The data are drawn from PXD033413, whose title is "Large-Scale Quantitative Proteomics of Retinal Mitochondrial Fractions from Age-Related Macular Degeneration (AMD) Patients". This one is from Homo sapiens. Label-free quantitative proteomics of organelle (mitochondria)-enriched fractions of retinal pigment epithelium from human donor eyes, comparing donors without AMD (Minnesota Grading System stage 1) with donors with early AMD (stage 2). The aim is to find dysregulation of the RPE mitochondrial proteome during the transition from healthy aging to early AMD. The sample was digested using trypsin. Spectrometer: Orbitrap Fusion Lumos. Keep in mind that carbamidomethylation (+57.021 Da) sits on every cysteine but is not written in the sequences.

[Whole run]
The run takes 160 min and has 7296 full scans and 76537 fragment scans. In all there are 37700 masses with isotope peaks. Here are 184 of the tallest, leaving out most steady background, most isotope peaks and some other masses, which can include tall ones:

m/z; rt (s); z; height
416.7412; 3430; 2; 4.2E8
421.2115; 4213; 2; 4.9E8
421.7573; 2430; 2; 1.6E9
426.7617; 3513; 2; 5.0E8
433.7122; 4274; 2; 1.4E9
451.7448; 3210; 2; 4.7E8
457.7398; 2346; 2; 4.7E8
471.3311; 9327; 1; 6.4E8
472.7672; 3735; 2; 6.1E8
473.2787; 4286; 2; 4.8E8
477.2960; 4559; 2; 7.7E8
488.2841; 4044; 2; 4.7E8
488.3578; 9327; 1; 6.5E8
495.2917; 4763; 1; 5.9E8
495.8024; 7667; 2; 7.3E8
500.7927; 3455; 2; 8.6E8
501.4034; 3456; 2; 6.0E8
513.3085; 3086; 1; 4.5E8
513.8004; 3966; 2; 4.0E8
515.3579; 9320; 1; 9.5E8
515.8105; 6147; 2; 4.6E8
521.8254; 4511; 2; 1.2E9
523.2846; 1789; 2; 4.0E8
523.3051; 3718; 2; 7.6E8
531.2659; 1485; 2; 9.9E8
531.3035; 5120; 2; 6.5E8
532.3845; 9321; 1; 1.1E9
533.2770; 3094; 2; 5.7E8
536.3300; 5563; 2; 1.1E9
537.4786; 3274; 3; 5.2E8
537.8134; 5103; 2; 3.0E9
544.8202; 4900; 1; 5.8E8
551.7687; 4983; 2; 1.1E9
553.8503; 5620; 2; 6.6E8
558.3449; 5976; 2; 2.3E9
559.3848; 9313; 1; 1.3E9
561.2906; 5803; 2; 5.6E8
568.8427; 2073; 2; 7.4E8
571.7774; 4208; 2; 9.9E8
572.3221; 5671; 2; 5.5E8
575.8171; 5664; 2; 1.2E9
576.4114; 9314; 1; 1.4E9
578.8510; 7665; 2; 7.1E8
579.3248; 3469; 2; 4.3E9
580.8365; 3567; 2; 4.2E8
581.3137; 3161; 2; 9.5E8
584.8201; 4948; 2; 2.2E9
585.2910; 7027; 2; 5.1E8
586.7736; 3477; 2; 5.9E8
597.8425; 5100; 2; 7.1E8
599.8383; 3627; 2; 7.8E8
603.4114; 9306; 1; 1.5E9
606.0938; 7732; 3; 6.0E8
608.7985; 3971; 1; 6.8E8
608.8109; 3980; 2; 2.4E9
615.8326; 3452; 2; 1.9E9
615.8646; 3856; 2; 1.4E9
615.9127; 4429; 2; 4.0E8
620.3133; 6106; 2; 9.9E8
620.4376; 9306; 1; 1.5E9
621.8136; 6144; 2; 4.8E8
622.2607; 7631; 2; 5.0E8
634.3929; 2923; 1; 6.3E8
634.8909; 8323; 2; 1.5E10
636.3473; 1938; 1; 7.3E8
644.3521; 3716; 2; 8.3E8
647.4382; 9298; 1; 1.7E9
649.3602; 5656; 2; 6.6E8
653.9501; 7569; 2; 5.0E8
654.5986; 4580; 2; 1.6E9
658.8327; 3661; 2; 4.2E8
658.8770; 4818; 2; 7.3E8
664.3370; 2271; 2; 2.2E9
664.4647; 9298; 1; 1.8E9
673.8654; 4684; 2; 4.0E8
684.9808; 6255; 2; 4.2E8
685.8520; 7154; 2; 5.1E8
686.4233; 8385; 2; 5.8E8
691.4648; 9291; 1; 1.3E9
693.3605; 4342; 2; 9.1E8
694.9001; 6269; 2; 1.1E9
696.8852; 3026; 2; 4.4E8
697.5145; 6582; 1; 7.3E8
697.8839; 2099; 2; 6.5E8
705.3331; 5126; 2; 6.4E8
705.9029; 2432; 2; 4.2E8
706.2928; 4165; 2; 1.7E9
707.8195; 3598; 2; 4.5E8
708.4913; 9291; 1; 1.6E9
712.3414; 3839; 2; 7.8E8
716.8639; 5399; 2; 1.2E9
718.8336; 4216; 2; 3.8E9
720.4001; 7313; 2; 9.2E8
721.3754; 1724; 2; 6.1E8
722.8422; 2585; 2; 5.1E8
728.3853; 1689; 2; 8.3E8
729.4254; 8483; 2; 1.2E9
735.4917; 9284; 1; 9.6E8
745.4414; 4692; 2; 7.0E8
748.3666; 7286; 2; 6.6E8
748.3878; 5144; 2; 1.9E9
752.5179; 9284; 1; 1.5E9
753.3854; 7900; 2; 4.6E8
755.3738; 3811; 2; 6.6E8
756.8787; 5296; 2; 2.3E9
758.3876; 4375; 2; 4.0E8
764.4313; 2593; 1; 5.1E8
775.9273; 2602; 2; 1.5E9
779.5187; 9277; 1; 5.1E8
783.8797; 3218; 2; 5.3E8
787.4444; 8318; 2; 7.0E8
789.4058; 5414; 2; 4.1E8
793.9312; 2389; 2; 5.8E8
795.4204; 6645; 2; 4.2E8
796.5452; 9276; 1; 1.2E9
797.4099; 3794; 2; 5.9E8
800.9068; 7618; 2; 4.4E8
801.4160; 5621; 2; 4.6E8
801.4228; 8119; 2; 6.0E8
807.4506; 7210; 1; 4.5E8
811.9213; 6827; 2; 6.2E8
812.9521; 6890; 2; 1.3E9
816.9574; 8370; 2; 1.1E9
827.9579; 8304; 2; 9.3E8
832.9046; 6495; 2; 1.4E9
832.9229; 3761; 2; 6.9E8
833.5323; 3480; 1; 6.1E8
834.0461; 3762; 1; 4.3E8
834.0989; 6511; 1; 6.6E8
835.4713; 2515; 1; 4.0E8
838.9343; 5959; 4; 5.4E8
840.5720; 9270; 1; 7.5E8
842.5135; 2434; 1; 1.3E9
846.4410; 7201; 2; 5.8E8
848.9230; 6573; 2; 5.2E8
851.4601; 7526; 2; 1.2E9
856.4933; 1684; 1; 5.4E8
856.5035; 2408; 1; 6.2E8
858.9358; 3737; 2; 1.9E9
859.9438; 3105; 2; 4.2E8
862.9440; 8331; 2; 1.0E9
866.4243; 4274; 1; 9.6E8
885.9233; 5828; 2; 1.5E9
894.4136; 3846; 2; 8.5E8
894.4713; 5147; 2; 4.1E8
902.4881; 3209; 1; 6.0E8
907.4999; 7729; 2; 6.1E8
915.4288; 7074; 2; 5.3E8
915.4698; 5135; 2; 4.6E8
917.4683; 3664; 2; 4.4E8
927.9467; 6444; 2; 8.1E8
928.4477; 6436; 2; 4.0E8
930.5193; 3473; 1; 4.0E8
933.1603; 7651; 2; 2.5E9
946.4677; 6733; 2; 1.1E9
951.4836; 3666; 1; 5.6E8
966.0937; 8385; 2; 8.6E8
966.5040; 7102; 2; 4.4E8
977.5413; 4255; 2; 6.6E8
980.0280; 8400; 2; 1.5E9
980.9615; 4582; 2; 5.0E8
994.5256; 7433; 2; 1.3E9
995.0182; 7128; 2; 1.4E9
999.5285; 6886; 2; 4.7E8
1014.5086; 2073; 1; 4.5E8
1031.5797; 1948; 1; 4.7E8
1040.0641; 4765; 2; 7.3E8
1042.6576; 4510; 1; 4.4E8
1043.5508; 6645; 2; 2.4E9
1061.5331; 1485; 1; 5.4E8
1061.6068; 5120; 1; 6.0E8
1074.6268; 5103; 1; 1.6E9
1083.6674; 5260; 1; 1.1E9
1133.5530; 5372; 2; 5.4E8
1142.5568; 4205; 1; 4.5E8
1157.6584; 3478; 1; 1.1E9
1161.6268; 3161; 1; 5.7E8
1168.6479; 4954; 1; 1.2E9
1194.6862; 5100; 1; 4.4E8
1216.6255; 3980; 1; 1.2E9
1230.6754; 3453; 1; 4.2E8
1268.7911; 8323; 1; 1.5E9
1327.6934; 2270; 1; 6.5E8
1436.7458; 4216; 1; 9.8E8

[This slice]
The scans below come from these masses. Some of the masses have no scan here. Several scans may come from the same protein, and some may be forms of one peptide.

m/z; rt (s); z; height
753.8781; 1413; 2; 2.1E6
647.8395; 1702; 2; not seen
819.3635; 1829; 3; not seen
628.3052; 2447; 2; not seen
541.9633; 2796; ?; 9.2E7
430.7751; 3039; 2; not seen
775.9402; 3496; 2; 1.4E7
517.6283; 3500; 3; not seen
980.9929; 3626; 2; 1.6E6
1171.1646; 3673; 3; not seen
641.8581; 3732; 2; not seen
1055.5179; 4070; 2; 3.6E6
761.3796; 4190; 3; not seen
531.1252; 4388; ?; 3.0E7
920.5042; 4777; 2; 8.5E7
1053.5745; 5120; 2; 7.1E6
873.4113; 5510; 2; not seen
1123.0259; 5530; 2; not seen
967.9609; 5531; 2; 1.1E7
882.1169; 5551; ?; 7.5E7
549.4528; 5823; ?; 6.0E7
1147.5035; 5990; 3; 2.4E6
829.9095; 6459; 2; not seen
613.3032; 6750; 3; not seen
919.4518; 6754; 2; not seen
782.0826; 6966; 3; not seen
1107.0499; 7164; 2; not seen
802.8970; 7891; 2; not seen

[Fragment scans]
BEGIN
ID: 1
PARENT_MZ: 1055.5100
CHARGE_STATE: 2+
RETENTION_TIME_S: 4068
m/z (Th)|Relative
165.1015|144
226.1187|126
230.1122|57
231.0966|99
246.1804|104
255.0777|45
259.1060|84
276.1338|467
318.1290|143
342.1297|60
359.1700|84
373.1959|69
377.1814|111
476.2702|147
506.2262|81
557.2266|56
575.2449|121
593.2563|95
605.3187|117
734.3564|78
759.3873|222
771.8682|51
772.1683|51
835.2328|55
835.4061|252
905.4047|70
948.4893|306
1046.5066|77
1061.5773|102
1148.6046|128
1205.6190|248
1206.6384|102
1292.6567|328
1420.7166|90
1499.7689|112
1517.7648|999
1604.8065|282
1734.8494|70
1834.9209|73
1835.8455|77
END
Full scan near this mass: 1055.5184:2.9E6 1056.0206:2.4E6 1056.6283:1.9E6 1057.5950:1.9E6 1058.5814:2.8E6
Interpretation: FQTESPQSGSILTEETEVK (0.99)
Interpreted peaks: internal PQ 226.12, internal QT 230.11, internal TE 231.10, y(2)+ 246.18, b(2)-NH3+ 259.11, b(2)+ 276.13, internal TES 318.13, b(3)-H2O+ 359.17, b(3)+ 377.18, y(4)+ 476.27, b(4)+ 506.23, b(5)-H2O+ 575.24, b(5)+ 593.26, y(5)+ 605.32, y(6)+ 734.36, y(14)++ 759.39, y(7)+ 835.41, b(8)+ 905.40, y(8)+ 948.49, prec-H2O++ 1046.51, y(9)+ 1061.58, y(10)+ 1148.60, y(11)+ 1205.62, y(12)+ 1292.66, y(13)+ 1420.72, y(14)-H2O+ 1499.77, y(14)+ 1517.76, y(15)+ 1604.81

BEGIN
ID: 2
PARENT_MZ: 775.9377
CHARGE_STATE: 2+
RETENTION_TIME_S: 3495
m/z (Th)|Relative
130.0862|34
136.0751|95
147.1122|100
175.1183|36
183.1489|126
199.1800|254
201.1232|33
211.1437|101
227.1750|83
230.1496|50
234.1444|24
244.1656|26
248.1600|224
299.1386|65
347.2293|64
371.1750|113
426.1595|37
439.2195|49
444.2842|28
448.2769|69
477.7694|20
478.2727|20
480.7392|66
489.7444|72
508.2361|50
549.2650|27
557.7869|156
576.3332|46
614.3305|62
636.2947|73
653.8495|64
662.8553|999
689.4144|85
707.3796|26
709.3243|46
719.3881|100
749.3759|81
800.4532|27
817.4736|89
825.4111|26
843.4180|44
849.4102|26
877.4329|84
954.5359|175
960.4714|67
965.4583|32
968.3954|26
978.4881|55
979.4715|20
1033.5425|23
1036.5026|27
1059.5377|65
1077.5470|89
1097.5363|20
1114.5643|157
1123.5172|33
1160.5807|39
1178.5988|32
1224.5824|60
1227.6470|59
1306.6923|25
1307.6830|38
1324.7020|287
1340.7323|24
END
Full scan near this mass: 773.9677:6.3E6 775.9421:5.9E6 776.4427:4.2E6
Interpretation: LIPLCHQLQTVTK (0.99)
Interpreted peaks: y(1)-NH3+ 130.09, y(1)+ 147.11, internal IP-CO 183.15, a(2)+ 199.18, internal TV 201.12, internal IP 211.14, b(2)+ 227.18, y(2)-H2O+ 230.15, y(2)+ 248.16, y(3)+ 347.23, internal PLC 371.18, y(4)+ 448.28, y(8)++ 477.77, y(8)++ 13C 478.27, internal PLCH 508.24, y(9)++ 557.79, y(5)+ 576.33, y(10)++ 614.33, internal PLCHQ 636.29, y(11)-H2O++ 653.85, y(11)++ 662.86, y(6)+ 689.41, y(12)++ 719.39, internal PLCHQL 749.38, y(7)-NH3+ 800.45, y(7)+ 817.47, y(8)+ 954.54, y(9)-NH3+ 1097.54, y(9)+ 1114.56, y(10)+ 1227.65, y(11)-H2O+ 1306.69, y(11)-NH3+ 1307.68, y(11)+ 1324.70

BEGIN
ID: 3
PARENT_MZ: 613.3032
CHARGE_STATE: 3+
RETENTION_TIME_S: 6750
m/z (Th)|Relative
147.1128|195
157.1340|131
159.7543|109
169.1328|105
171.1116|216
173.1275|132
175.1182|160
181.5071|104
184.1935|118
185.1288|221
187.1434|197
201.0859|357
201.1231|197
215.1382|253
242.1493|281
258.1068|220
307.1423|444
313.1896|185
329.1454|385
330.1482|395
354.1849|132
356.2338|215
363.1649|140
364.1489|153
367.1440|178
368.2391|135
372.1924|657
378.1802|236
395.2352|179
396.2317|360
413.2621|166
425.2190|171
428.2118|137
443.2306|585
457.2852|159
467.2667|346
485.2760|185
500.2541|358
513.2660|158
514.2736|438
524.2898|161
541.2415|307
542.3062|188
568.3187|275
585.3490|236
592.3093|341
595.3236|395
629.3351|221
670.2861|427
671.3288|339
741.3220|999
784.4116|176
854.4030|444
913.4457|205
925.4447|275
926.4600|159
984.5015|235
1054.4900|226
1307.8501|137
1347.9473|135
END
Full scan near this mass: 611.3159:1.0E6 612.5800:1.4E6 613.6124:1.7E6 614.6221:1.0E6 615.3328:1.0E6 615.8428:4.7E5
Interpretation: LTGVEGNLEALAEYACK (0.99)
Interpreted peaks: y(1)+ 147.11, a(2)+ 187.14, b(2)+ 215.14, y(2)+ 307.14, internal AEY 364.15, y(3)+ 378.18, internal NLEA 428.21, y(4)+ 541.24, y(5)+ 670.29, b(7)+ 671.33, y(6)+ 741.32, b(8)+ 784.41, y(7)+ 854.40, b(9)+ 913.45, y(8)+ 925.44, b(10)+ 984.50, y(9)+ 1054.49

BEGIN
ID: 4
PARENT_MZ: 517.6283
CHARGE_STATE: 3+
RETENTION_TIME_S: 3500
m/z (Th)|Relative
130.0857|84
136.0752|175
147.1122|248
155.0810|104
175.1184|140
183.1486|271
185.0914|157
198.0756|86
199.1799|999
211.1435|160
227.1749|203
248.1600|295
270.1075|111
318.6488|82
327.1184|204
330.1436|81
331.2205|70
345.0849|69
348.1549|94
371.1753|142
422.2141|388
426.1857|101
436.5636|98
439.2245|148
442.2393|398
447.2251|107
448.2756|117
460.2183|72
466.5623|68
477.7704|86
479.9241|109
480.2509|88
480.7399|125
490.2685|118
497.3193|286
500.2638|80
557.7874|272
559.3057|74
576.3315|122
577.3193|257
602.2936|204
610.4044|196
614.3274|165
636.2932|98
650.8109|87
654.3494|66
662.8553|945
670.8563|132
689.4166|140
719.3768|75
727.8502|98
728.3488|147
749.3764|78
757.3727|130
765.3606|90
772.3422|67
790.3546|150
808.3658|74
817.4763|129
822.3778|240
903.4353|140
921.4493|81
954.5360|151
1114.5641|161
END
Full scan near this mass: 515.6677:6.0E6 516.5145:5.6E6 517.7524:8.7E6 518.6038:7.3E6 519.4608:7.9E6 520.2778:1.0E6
Same neutral mass as scan 2, in a different charge state and at about the same time. The peaks in common include scan 2's y(6)+, y(7)+, y(8)+, y(8)++, y(9)+, y(9)++, y(10)++ and y(11)++.
Interpretation: LIPLCHQLQTVTK (0.99)
Interpreted peaks: y(1)-NH3+ 130.09, y(1)+ 147.11, a(2)+ 199.18, b(2)+ 227.17, y(2)+ 248.16, internal PLC 371.18, y(11)+++ 442.24, y(4)+ 448.28, y(8)++ 477.77, y(9)++ 557.79, y(5)-NH3+ 559.31, y(5)+ 576.33, y(10)++ 614.33, internal PLCHQ 636.29, y(11)++ 662.86, y(6)+ 689.42, internal PLCHQL 749.38, y(7)+ 817.48, y(8)+ 954.54, y(9)+ 1114.56

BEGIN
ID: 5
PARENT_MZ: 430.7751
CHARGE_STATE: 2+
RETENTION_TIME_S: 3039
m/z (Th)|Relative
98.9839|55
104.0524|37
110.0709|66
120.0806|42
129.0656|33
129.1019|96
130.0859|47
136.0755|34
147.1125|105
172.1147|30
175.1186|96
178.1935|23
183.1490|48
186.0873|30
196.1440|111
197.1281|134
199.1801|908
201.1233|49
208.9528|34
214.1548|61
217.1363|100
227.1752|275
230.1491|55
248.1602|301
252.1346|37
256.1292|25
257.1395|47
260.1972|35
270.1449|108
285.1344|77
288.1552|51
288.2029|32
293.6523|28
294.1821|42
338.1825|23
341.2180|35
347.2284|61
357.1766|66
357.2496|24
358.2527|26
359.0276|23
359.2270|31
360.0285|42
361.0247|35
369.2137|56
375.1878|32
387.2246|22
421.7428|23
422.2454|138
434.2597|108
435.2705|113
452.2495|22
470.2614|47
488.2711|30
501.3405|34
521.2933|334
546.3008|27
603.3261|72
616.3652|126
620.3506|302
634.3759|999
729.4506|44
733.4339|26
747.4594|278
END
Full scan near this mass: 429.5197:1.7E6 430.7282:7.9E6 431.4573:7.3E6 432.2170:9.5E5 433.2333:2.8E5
Interpretation: LLLSSVTK (0.99)
Interpreted peaks: y(1)-H2O+ 129.10, y(1)-NH3+ 130.09, y(1)+ 147.11, a(2)+ 199.18, internal LS 201.12, b(2)+ 227.18, y(2)-H2O+ 230.15, y(2)+ 248.16, internal LSS-H2O 270.14, internal LSS 288.16, y(3)+ 347.23, internal SSVT 375.19, internal LSSV 387.22, y(4)+ 434.26, y(5)+ 521.29, y(6)-H2O+ 616.37, y(6)+ 634.38, y(7)-H2O+ 729.45, y(7)+ 747.46

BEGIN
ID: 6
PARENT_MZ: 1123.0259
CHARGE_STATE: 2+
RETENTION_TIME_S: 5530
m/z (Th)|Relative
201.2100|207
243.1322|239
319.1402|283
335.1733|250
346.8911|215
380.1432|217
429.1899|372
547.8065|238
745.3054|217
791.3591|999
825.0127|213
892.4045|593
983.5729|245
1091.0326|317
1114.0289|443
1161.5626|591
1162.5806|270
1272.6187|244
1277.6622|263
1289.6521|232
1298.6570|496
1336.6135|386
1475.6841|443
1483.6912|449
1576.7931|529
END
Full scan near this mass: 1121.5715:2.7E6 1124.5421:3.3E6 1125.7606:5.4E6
Interpretation: QNWFWGHQGLVTPTEEGMK (0.90)
Interpreted peaks: y(3)+ 335.17, b(3)+ 429.19, b(5)-NH3+ 745.31, y(7)+ 791.36, y(8)+ 892.40, prec-H2O++ 1114.03, y(11)+ 1161.56, y(12)-NH3+ 1272.62, y(12)+ 1289.65, b(11)-NH3+ 1336.61

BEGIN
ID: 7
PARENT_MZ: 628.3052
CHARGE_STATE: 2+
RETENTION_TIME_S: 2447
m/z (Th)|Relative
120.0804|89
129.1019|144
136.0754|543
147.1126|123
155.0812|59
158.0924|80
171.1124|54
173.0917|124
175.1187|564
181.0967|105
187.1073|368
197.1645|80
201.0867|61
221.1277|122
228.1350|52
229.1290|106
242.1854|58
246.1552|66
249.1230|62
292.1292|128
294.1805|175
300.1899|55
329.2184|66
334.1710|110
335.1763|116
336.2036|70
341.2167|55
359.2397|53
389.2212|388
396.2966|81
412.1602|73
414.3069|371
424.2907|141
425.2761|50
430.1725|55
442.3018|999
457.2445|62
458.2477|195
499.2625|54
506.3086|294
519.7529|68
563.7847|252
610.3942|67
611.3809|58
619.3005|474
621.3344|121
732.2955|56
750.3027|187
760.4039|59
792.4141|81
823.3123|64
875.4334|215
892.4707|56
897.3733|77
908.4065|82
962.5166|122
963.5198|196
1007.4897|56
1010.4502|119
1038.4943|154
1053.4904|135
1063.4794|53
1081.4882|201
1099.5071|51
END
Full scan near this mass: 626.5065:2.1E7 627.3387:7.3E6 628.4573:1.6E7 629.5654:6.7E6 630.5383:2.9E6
Interpretation: EAYDRDFLAR (0.99)
Interpreted peaks: imm. F 120.08, imm. Y 136.08, y(1)-NH3+ 158.09, a(2)+ 173.09, y(1)+ 175.12, b(2)+ 201.09, y(2)-NH3+ 229.13, y(2)+ 246.16, y(3)+ 359.24, y(6)++ 389.22, y(4)+ 506.31, y(8)-NH3++ 519.75, y(9)++ 563.78, prec-H2O++ 619.30, y(5)+ 621.33, b(6)-H2O+ 732.30, b(6)+ 750.30, y(6)-NH3+ 760.40, y(7)-NH3+ 875.43, b(7)+ 897.37, b(8)+ 1010.45, y(8)-NH3+ 1038.49, b(9)-H2O+ 1063.48, b(9)+ 1081.49

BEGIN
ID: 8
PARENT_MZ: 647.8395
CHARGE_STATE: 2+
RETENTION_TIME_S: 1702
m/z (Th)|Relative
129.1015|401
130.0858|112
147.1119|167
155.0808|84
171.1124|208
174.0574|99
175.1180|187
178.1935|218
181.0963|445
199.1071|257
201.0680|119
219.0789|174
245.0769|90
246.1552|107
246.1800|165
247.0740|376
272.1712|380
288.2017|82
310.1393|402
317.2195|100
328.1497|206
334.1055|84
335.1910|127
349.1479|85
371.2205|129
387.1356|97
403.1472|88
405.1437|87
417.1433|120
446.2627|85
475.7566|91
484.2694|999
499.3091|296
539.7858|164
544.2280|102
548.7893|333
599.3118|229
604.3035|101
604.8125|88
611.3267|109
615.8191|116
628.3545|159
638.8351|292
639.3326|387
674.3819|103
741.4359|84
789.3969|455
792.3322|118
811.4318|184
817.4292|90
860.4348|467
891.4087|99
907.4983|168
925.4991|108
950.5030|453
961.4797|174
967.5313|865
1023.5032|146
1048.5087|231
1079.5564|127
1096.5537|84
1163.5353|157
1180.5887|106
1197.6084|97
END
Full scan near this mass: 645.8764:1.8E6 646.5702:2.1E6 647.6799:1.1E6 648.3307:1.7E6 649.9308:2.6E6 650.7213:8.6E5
Interpretation: PTEPEIEARPR (0.99)
Interpreted peaks: a(2)+ 171.11, y(1)+ 175.12, b(2)-H2O+ 181.10, b(2)+ 199.11, y(2)+ 272.17, b(3)-H2O+ 310.14, b(3)+ 328.15, y(6)++ 371.22, y(8)-NH3++ 475.76, y(8)++ 484.27, y(4)+ 499.31, y(9)-H2O++ 539.79, y(9)++ 548.79, y(10)++ 599.31, y(5)-NH3+ 611.33, y(5)+ 628.35, prec-H2O++ 638.84, prec-NH3++ 639.33, y(6)+ 741.44, y(8)-NH3+ 950.50, y(8)+ 967.53, b(9)+ 1023.50, y(9)-NH3+ 1079.56, y(10)-NH3+ 1180.59, y(10)+ 1197.61

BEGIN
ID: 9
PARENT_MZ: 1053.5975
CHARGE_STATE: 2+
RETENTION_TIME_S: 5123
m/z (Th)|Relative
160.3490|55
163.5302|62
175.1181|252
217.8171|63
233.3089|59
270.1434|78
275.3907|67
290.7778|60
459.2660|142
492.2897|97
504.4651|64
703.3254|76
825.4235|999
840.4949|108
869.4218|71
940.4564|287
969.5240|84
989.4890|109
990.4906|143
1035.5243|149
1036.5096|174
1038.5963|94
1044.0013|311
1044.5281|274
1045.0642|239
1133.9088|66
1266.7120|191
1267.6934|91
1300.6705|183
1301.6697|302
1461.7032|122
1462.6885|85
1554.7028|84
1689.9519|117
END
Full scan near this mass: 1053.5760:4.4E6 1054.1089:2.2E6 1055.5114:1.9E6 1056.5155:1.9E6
Interpretation: ISSLPVSRPISPSPSAILER (0.60)
Interpreted peaks: y(1)+ 175.12, b(3)-H2O+ 270.14, b(8)+ 840.49, y(9)+ 969.52, y(12)+ 1266.71, b(17)+ 1689.95

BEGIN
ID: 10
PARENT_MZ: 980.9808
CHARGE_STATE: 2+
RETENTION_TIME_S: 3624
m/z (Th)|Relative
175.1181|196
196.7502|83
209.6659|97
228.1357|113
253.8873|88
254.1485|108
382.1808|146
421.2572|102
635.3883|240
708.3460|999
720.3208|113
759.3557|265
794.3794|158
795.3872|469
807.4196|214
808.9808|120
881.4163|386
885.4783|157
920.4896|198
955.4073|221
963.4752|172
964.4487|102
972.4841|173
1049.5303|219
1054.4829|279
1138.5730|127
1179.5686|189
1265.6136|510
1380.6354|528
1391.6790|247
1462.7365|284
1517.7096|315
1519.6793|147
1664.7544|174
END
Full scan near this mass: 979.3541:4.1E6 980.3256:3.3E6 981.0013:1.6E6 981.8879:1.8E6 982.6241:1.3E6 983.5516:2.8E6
Interpretation: AKPFHDSEELVPLCYR (0.99)
Interpreted peaks: y(1)+ 175.12, y(5)+ 708.35, y(12)++ 759.36, y(6)+ 807.42, y(14)++ 881.42, y(7)+ 920.49, prec-NH3++ 972.48, y(8)+ 1049.53, y(10)+ 1265.61, y(11)+ 1380.64, y(12)+ 1517.71, y(13)+ 1664.75

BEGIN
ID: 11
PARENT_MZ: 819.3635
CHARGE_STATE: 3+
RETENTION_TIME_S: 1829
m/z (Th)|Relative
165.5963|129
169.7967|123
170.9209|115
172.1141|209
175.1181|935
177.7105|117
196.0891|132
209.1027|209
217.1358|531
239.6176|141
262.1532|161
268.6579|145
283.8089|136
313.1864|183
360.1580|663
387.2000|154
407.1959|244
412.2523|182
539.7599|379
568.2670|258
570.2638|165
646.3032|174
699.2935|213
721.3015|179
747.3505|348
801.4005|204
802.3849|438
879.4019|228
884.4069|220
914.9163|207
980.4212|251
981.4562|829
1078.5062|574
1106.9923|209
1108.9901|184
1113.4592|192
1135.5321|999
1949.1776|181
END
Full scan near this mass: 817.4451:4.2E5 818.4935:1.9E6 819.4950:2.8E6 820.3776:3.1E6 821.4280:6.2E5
Interpretation: MIDMHAHYNAHGPPHTMQPDR (0.99)
Interpreted peaks: y(1)+ 175.12, internal HA 209.10, a(2)+ 217.14, b(3)+ 360.16, y(3)+ 387.20, y(9)++ 539.76, y(10)++ 568.27, y(5)+ 646.30, b(6)+ 699.29, y(6)+ 747.35, y(15)++ 879.40, y(7)+ 884.41, y(16)++ 914.92, y(8)+ 981.46, y(9)+ 1078.51, b(9)+ 1113.46, y(10)+ 1135.53

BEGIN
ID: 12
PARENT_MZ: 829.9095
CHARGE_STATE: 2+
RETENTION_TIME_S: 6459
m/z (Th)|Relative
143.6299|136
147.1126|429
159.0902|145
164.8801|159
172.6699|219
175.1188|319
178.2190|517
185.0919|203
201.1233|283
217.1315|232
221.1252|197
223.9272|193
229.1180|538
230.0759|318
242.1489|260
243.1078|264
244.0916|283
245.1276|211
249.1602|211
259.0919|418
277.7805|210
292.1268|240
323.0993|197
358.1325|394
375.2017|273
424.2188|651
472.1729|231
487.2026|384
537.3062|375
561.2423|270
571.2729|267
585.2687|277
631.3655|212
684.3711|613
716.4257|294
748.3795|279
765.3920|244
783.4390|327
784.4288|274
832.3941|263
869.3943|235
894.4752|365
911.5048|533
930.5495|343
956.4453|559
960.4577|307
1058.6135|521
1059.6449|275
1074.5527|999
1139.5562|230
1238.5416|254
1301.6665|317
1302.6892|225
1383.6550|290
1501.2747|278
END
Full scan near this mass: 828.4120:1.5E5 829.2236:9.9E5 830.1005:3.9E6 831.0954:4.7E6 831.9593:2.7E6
Interpretation: NDQNLYQVFINYK (0.99)
Interpreted peaks: y(1)+ 147.11, b(2)+ 230.08, b(3)+ 358.13, internal QVF 375.20, y(3)+ 424.22, b(4)+ 472.17, y(4)+ 537.31, b(5)+ 585.27, y(5)+ 684.37, y(6)+ 783.44, y(7)-NH3+ 894.48, y(7)+ 911.50, y(8)+ 1074.55, y(10)+ 1301.67

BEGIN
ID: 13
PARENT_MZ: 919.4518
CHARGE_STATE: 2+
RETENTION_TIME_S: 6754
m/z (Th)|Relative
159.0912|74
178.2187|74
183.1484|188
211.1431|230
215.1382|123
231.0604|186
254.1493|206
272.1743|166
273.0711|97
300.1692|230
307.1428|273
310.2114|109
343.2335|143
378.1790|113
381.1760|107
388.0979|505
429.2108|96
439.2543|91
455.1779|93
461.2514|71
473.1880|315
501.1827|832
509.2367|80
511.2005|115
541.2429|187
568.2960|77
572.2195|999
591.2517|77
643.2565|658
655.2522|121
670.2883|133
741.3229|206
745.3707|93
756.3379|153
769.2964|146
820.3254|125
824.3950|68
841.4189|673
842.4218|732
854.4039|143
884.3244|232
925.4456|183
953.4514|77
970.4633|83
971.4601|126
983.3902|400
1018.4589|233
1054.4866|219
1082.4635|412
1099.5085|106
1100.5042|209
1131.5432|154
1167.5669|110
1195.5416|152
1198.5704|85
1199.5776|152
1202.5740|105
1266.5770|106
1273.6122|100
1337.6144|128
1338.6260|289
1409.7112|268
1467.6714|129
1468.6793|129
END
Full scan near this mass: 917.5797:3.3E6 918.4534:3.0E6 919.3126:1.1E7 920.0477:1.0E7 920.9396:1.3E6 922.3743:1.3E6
The same neutral mass as scan 3, at another charge and at about the same time. Recurring here: scan 3's y(2)+, y(3)+, y(4)+, y(5)+, y(6)+, y(7)+, y(8)+ and y(9)+.
Interpretation: LTGVEGNLEALAEYACK (0.99)
Interpreted peaks: b(2)+ 215.14, b(3)-H2O+ 254.15, y(2)+ 307.14, y(3)+ 378.18, y(4)+ 541.24, y(5)+ 670.29, y(6)+ 741.32, y(7)+ 854.40, y(8)+ 925.45, y(9)+ 1054.49, y(10)+ 1167.57, y(12)+ 1338.63, y(13)+ 1467.67, y(13)+ 13C 1468.68
Likely interfering peptide: LWEPLVEEPPADQWK (2+), giving b(2)+ 300.17, b(3)+ 429.21, y(3)+ 461.25, y(7)+ 841.42, y(8)+ 970.46, y(9)+ 1099.51, y(10)+ 1198.57

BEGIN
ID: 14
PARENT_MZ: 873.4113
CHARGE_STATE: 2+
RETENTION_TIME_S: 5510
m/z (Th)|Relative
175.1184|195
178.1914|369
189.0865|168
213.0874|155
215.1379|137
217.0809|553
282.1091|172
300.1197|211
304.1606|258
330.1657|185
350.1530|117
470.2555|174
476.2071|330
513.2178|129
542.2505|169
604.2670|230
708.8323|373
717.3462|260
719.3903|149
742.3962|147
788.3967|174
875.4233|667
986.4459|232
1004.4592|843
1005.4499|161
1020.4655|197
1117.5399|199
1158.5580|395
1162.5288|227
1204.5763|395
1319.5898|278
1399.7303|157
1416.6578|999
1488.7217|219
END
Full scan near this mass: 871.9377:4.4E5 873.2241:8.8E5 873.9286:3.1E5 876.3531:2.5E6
Interpretation: SELPDSIESALQGDER (0.99)
Interpreted peaks: y(1)+ 175.12, a(2)+ 189.09, internal PD 213.09, b(2)+ 217.08, internal PDS-H2O 282.11, internal PDS 300.12, y(2)+ 304.16, b(3)+ 330.17, y(4)+ 476.21, b(5)+ 542.25, y(5)+ 604.27, y(13)++ 708.83, y(6)+ 717.35, y(7)+ 788.40, y(8)+ 875.42, y(9)-H2O+ 986.45, y(9)+ 1004.46, y(10)+ 1117.54, y(11)+ 1204.58, y(12)+ 1319.59, y(13)+ 1416.66

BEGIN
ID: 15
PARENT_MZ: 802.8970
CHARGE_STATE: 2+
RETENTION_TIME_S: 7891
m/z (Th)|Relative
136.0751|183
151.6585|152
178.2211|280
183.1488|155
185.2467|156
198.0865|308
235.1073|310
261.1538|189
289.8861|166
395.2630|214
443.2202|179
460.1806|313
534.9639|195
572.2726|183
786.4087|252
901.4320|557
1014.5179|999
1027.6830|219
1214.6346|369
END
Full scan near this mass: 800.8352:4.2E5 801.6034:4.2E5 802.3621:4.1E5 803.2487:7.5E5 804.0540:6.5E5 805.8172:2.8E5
Interpretation: DFQSILDTLGGPGER (0.90)
Interpreted peaks: a(2)+ 235.11, b(4)-H2O+ 460.18, y(6)+ 572.27, y(8)+ 786.41, y(9)+ 901.43, y(10)+ 1014.52, y(12)+ 1214.63

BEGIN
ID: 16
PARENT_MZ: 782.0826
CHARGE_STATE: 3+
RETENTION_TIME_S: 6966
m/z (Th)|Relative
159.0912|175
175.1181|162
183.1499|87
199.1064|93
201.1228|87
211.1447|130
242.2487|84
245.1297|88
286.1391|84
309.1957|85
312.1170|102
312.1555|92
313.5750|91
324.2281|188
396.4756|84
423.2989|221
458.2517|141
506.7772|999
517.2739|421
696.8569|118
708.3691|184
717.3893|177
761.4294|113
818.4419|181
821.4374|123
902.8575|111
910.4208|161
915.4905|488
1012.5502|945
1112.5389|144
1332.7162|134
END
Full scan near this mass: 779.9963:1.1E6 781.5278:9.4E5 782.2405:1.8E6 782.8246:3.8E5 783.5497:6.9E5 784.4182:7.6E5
Interpretation: PLLVPDEGPTALEPPTSIPSASR (0.90)
Interpreted peaks: y(1)+ 175.12, a(2)+ 183.15, internal PT 199.11, internal SI 201.12, b(2)+ 211.14, internal PTS 286.14, internal VPD 312.16, b(3)+ 324.23, b(4)+ 423.30, y(9)++ 458.25, y(10)++ 506.78, y(5)+ 517.27, y(7)+ 717.39, y(8)+ 818.44, b(8)+ 821.44, y(9)+ 915.49, y(10)+ 1012.55, b(13)+ 1332.72

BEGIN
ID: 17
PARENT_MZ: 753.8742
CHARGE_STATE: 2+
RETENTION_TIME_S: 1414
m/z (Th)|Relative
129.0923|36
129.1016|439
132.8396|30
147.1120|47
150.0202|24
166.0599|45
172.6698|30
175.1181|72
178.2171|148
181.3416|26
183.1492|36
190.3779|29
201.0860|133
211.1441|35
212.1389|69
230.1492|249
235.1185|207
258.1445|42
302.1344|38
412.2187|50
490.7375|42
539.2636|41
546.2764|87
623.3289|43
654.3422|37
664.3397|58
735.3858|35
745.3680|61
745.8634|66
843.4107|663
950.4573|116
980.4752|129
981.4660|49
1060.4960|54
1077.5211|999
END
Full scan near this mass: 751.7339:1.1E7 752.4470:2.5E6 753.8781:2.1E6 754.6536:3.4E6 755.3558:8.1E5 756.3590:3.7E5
Interpretation: AETKPHPAEGQWR (0.99)
Interpreted peaks: y(1)+ 175.12, b(2)+ 201.09, internal TK-H2O 212.14, internal TK 230.15, internal PH 235.12, b(3)+ 302.13, b(4)-H2O+ 412.22, y(8)++ 490.74, y(9)++ 539.26, y(4)+ 546.28, b(6)+ 664.34, prec-NH3++ 745.37, prec-NH3++ 13C 745.86, y(7)+ 843.41, y(8)+ 980.48, y(9)-NH3+ 1060.50, y(9)+ 1077.52

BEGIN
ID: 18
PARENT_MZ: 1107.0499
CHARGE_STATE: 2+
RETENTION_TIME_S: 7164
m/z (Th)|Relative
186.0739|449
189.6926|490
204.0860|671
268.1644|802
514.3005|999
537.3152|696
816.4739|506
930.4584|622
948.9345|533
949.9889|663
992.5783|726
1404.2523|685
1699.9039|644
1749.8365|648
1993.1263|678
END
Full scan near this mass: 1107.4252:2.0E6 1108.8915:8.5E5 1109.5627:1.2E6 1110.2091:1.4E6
Interpretation: PGLPVTFIDEVDSEEAPQAAK (0.60)
Interpreted peaks: b(3)+ 268.16, y(5)+ 514.30, y(9)+ 930.46, y(16)+ 1749.84

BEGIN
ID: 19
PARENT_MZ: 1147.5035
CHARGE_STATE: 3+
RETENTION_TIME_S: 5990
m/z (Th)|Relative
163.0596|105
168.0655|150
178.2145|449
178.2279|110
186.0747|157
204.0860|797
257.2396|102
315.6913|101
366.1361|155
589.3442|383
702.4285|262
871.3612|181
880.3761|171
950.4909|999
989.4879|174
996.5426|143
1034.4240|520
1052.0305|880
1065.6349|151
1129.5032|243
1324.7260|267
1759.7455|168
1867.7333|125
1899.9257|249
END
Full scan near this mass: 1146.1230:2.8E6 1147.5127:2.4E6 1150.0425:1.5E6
Interpretation: unidentified

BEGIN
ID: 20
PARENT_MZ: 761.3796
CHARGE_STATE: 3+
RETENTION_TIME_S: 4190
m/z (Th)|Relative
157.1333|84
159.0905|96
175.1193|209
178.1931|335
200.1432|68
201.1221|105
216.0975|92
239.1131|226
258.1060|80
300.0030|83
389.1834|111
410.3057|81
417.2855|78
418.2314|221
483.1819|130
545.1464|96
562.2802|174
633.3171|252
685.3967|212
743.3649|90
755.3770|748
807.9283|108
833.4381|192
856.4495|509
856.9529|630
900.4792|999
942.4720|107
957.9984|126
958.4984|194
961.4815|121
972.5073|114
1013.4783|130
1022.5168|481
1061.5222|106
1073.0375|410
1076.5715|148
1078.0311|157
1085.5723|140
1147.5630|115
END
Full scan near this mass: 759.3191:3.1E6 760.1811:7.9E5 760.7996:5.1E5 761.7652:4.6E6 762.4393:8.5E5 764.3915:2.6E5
Interpretation: HTEDPFSVHRPETLFNISR (0.90)
Interpreted peaks: y(1)+ 175.12, internal IS 201.12, b(2)+ 239.11, b(4)+ 483.18, prec-H2O+++ 755.38, y(15)++ 900.48, y(16)++ 958.00, y(16)++ 13C 958.50, y(17)++ 1022.52, y(18)++ 1073.04, y(9)+ 1076.57
Likely interfering peptide: LASQGNPPLKEWQSLAGSPSSK (3+), giving y(4)+ 418.23, y(6)+ 562.28, y(7)+ 633.32, y(9)+ 833.44

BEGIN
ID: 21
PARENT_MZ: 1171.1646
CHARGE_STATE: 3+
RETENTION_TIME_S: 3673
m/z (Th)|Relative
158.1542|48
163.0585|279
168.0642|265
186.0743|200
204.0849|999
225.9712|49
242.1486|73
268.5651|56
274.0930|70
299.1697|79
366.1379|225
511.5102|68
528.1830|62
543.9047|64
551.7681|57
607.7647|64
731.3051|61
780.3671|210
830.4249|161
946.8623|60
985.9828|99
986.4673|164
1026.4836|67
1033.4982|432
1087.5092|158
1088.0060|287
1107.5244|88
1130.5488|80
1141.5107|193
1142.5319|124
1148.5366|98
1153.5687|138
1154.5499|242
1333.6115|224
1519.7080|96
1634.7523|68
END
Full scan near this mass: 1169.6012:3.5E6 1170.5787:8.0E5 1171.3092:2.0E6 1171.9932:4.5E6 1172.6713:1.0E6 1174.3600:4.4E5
Interpretation: LQGLENWGQDPGVSAN(HexNAc2Hex7)ASK (0.90)
Interpreted peaks: HexNAc-2H2O 168.06, HexNAc-H2O 186.07, HexNAc 204.08, b(2)+ 242.15, b(3)+ 299.17, HexHexNAc 366.14, Hex2HexNAc 528.18, y(15)++ 780.37, y(9)+ 830.42, Y0++ 985.98, b(9)+ 1026.48, Y1++ 1087.51, Y1++ 13C 1088.01, y(12)+ 1130.55, b(10)+ 1141.51

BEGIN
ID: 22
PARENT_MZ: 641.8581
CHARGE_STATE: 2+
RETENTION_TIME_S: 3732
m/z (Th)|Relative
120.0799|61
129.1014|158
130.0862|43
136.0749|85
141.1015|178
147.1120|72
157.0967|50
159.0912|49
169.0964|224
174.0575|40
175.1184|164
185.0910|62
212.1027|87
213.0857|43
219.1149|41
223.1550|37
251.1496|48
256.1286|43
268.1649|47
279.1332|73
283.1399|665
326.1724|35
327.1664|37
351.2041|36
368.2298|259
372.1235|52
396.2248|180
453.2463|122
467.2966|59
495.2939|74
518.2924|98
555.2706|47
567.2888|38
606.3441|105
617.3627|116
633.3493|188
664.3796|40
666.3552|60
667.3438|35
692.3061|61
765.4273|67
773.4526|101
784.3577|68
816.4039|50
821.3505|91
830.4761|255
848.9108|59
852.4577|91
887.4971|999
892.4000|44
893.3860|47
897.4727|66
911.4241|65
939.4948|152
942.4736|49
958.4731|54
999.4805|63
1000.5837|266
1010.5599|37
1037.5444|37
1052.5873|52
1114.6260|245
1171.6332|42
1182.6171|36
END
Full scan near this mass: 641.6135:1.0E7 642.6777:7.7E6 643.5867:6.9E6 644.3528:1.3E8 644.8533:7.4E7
Interpretation: unknown

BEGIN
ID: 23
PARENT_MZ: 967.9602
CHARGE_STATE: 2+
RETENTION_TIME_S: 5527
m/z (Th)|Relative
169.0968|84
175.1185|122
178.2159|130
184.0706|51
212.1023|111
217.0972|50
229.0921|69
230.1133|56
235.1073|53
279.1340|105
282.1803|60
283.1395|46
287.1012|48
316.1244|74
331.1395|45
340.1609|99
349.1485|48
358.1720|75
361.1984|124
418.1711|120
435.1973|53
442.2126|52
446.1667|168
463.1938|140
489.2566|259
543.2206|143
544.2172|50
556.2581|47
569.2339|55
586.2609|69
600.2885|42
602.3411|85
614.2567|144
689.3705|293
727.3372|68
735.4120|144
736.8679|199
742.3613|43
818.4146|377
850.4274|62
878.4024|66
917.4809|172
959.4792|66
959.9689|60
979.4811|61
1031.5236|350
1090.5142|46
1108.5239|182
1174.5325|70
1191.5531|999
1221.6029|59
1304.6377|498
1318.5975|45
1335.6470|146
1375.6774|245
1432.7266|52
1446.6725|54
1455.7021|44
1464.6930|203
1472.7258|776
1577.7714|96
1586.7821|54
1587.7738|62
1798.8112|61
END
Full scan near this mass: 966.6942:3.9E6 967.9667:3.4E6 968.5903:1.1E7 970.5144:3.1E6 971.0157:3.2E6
Interpretation: FSNNPALCNVESIQWR (0.99)
Interpreted peaks: internal PA 169.10, y(1)+ 175.12, internal NP 212.10, b(2)-H2O+ 217.10, internal NN 229.09, b(2)+ 235.11, internal PAL 282.18, internal NPA 283.14, internal SNN 316.12, b(3)-H2O+ 331.14, b(3)+ 349.15, y(2)+ 361.20, a(4)+ 435.20, internal PALC 442.21, b(4)-NH3+ 446.17, b(4)+ 463.19, y(3)+ 489.26, b(5)-NH3+ 543.22, internal PALCN 556.26, y(4)+ 602.34, b(6)-NH3+ 614.26, y(5)+ 689.37, b(7)-NH3+ 727.34, y(12)++ 736.87, y(6)+ 818.41, y(7)+ 917.48, y(8)+ 1031.52, y(9)-NH3+ 1174.53, y(9)+ 1191.55, y(10)+ 1304.64, y(11)+ 1375.68, b(13)+ 1446.67, y(12)-NH3+ 1455.70, y(12)+ 1472.73, y(13)+ 1586.78, y(13)+ 13C 1587.77
Likely interfering peptide: AGTQIENIEEDFRDGLK (2+), giving b(3)+ 230.11, b(4)+ 358.17, y(6)+ 735.41, y(8)+ 979.48, y(9)+ 1108.52, y(10)+ 1221.60, y(11)+ 1335.65, y(12)+ 1464.69, y(13)+ 1577.77

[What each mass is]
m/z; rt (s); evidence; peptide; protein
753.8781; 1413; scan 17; AETKPHPAEGQWR; TAPBPL
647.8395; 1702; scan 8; PTEPEIEARPR; SLC16A8
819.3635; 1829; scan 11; MIDMHAHYNAHGPPHTMQPDR; KIAA1217
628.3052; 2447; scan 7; EAYDRDFLAR; MGAT1
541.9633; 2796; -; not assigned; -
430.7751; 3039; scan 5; LLLSSVTK; CTNNAL1
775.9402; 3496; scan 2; LIPLCHQLQTVTK; CTNNAL1
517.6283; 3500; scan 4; LIPLCHQLQTVTK; CTNNAL1
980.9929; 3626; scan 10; AKPFHDSEELVPLCYR; IFT122
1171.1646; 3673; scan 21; LQGLENWGQDPGVSAN(HexNAc2Hex7)ASK; PBXIP1
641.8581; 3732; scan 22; not assigned; -
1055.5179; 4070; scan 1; FQTESPQSGSILTEETEVK; PBXIP1
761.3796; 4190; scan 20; HTEDPFSVHRPETLFNISR; IFT122
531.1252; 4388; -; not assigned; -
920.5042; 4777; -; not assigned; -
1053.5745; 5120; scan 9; ISSLPVSRPISPSPSAILER (uncertain); KIAA1217, if the peptide is right
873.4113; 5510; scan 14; SELPDSIESALQGDER; HECTD1
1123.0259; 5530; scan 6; QNWFWGHQGLVTPTEEGMK; CYP4F11
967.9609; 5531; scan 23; FSNNPALCNVESIQWR; EGFR
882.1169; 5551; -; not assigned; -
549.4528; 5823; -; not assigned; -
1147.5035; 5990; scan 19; not assigned; -
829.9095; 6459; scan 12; NDQNLYQVFINYK; VAV3
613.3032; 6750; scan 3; LTGVEGNLEALAEYACK; CTNNAL1
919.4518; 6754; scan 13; LTGVEGNLEALAEYACK; CTNNAL1
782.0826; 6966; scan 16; PLLVPDEGPTALEPPTSIPSASR; KIAA1217
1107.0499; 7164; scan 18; PGLPVTFIDEVDSEEAPQAAK (uncertain); TPRN, if the peptide is right
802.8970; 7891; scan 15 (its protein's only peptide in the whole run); DFQSILDTLGGPGER; C7orf25 (rests on one peptide)

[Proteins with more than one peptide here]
- Scans 1 and 21: 2 peptides of Pre-B-cell leukemia transcription factor-interacting protein 1 (PBXIP1, Q96AQ6). These scans cover residues 63-81 and 440-458 of its 731 residues.
- Scans 2, 3, 4, 5 and 13: 3 peptides of Alpha-catulin (CTNNAL1, Q9UBT7). These scans cover residues 147-154, 423-439 and 663-675 of its 734 residues.
- Scans 10 and 20: 2 peptides of Intraflagellar transport protein 122 homolog (IFT122, Q9HBG6). These scans cover residues 961-979 and 1044-1059 of its 1241 residues.
- Scans 11 and 16: 2 peptides of Sickle tail protein homolog (KIAA1217, Q5T5P2). These scans cover residues 483-503 and 1714-1736 of its 1943 residues. Scan 9 may belong here too.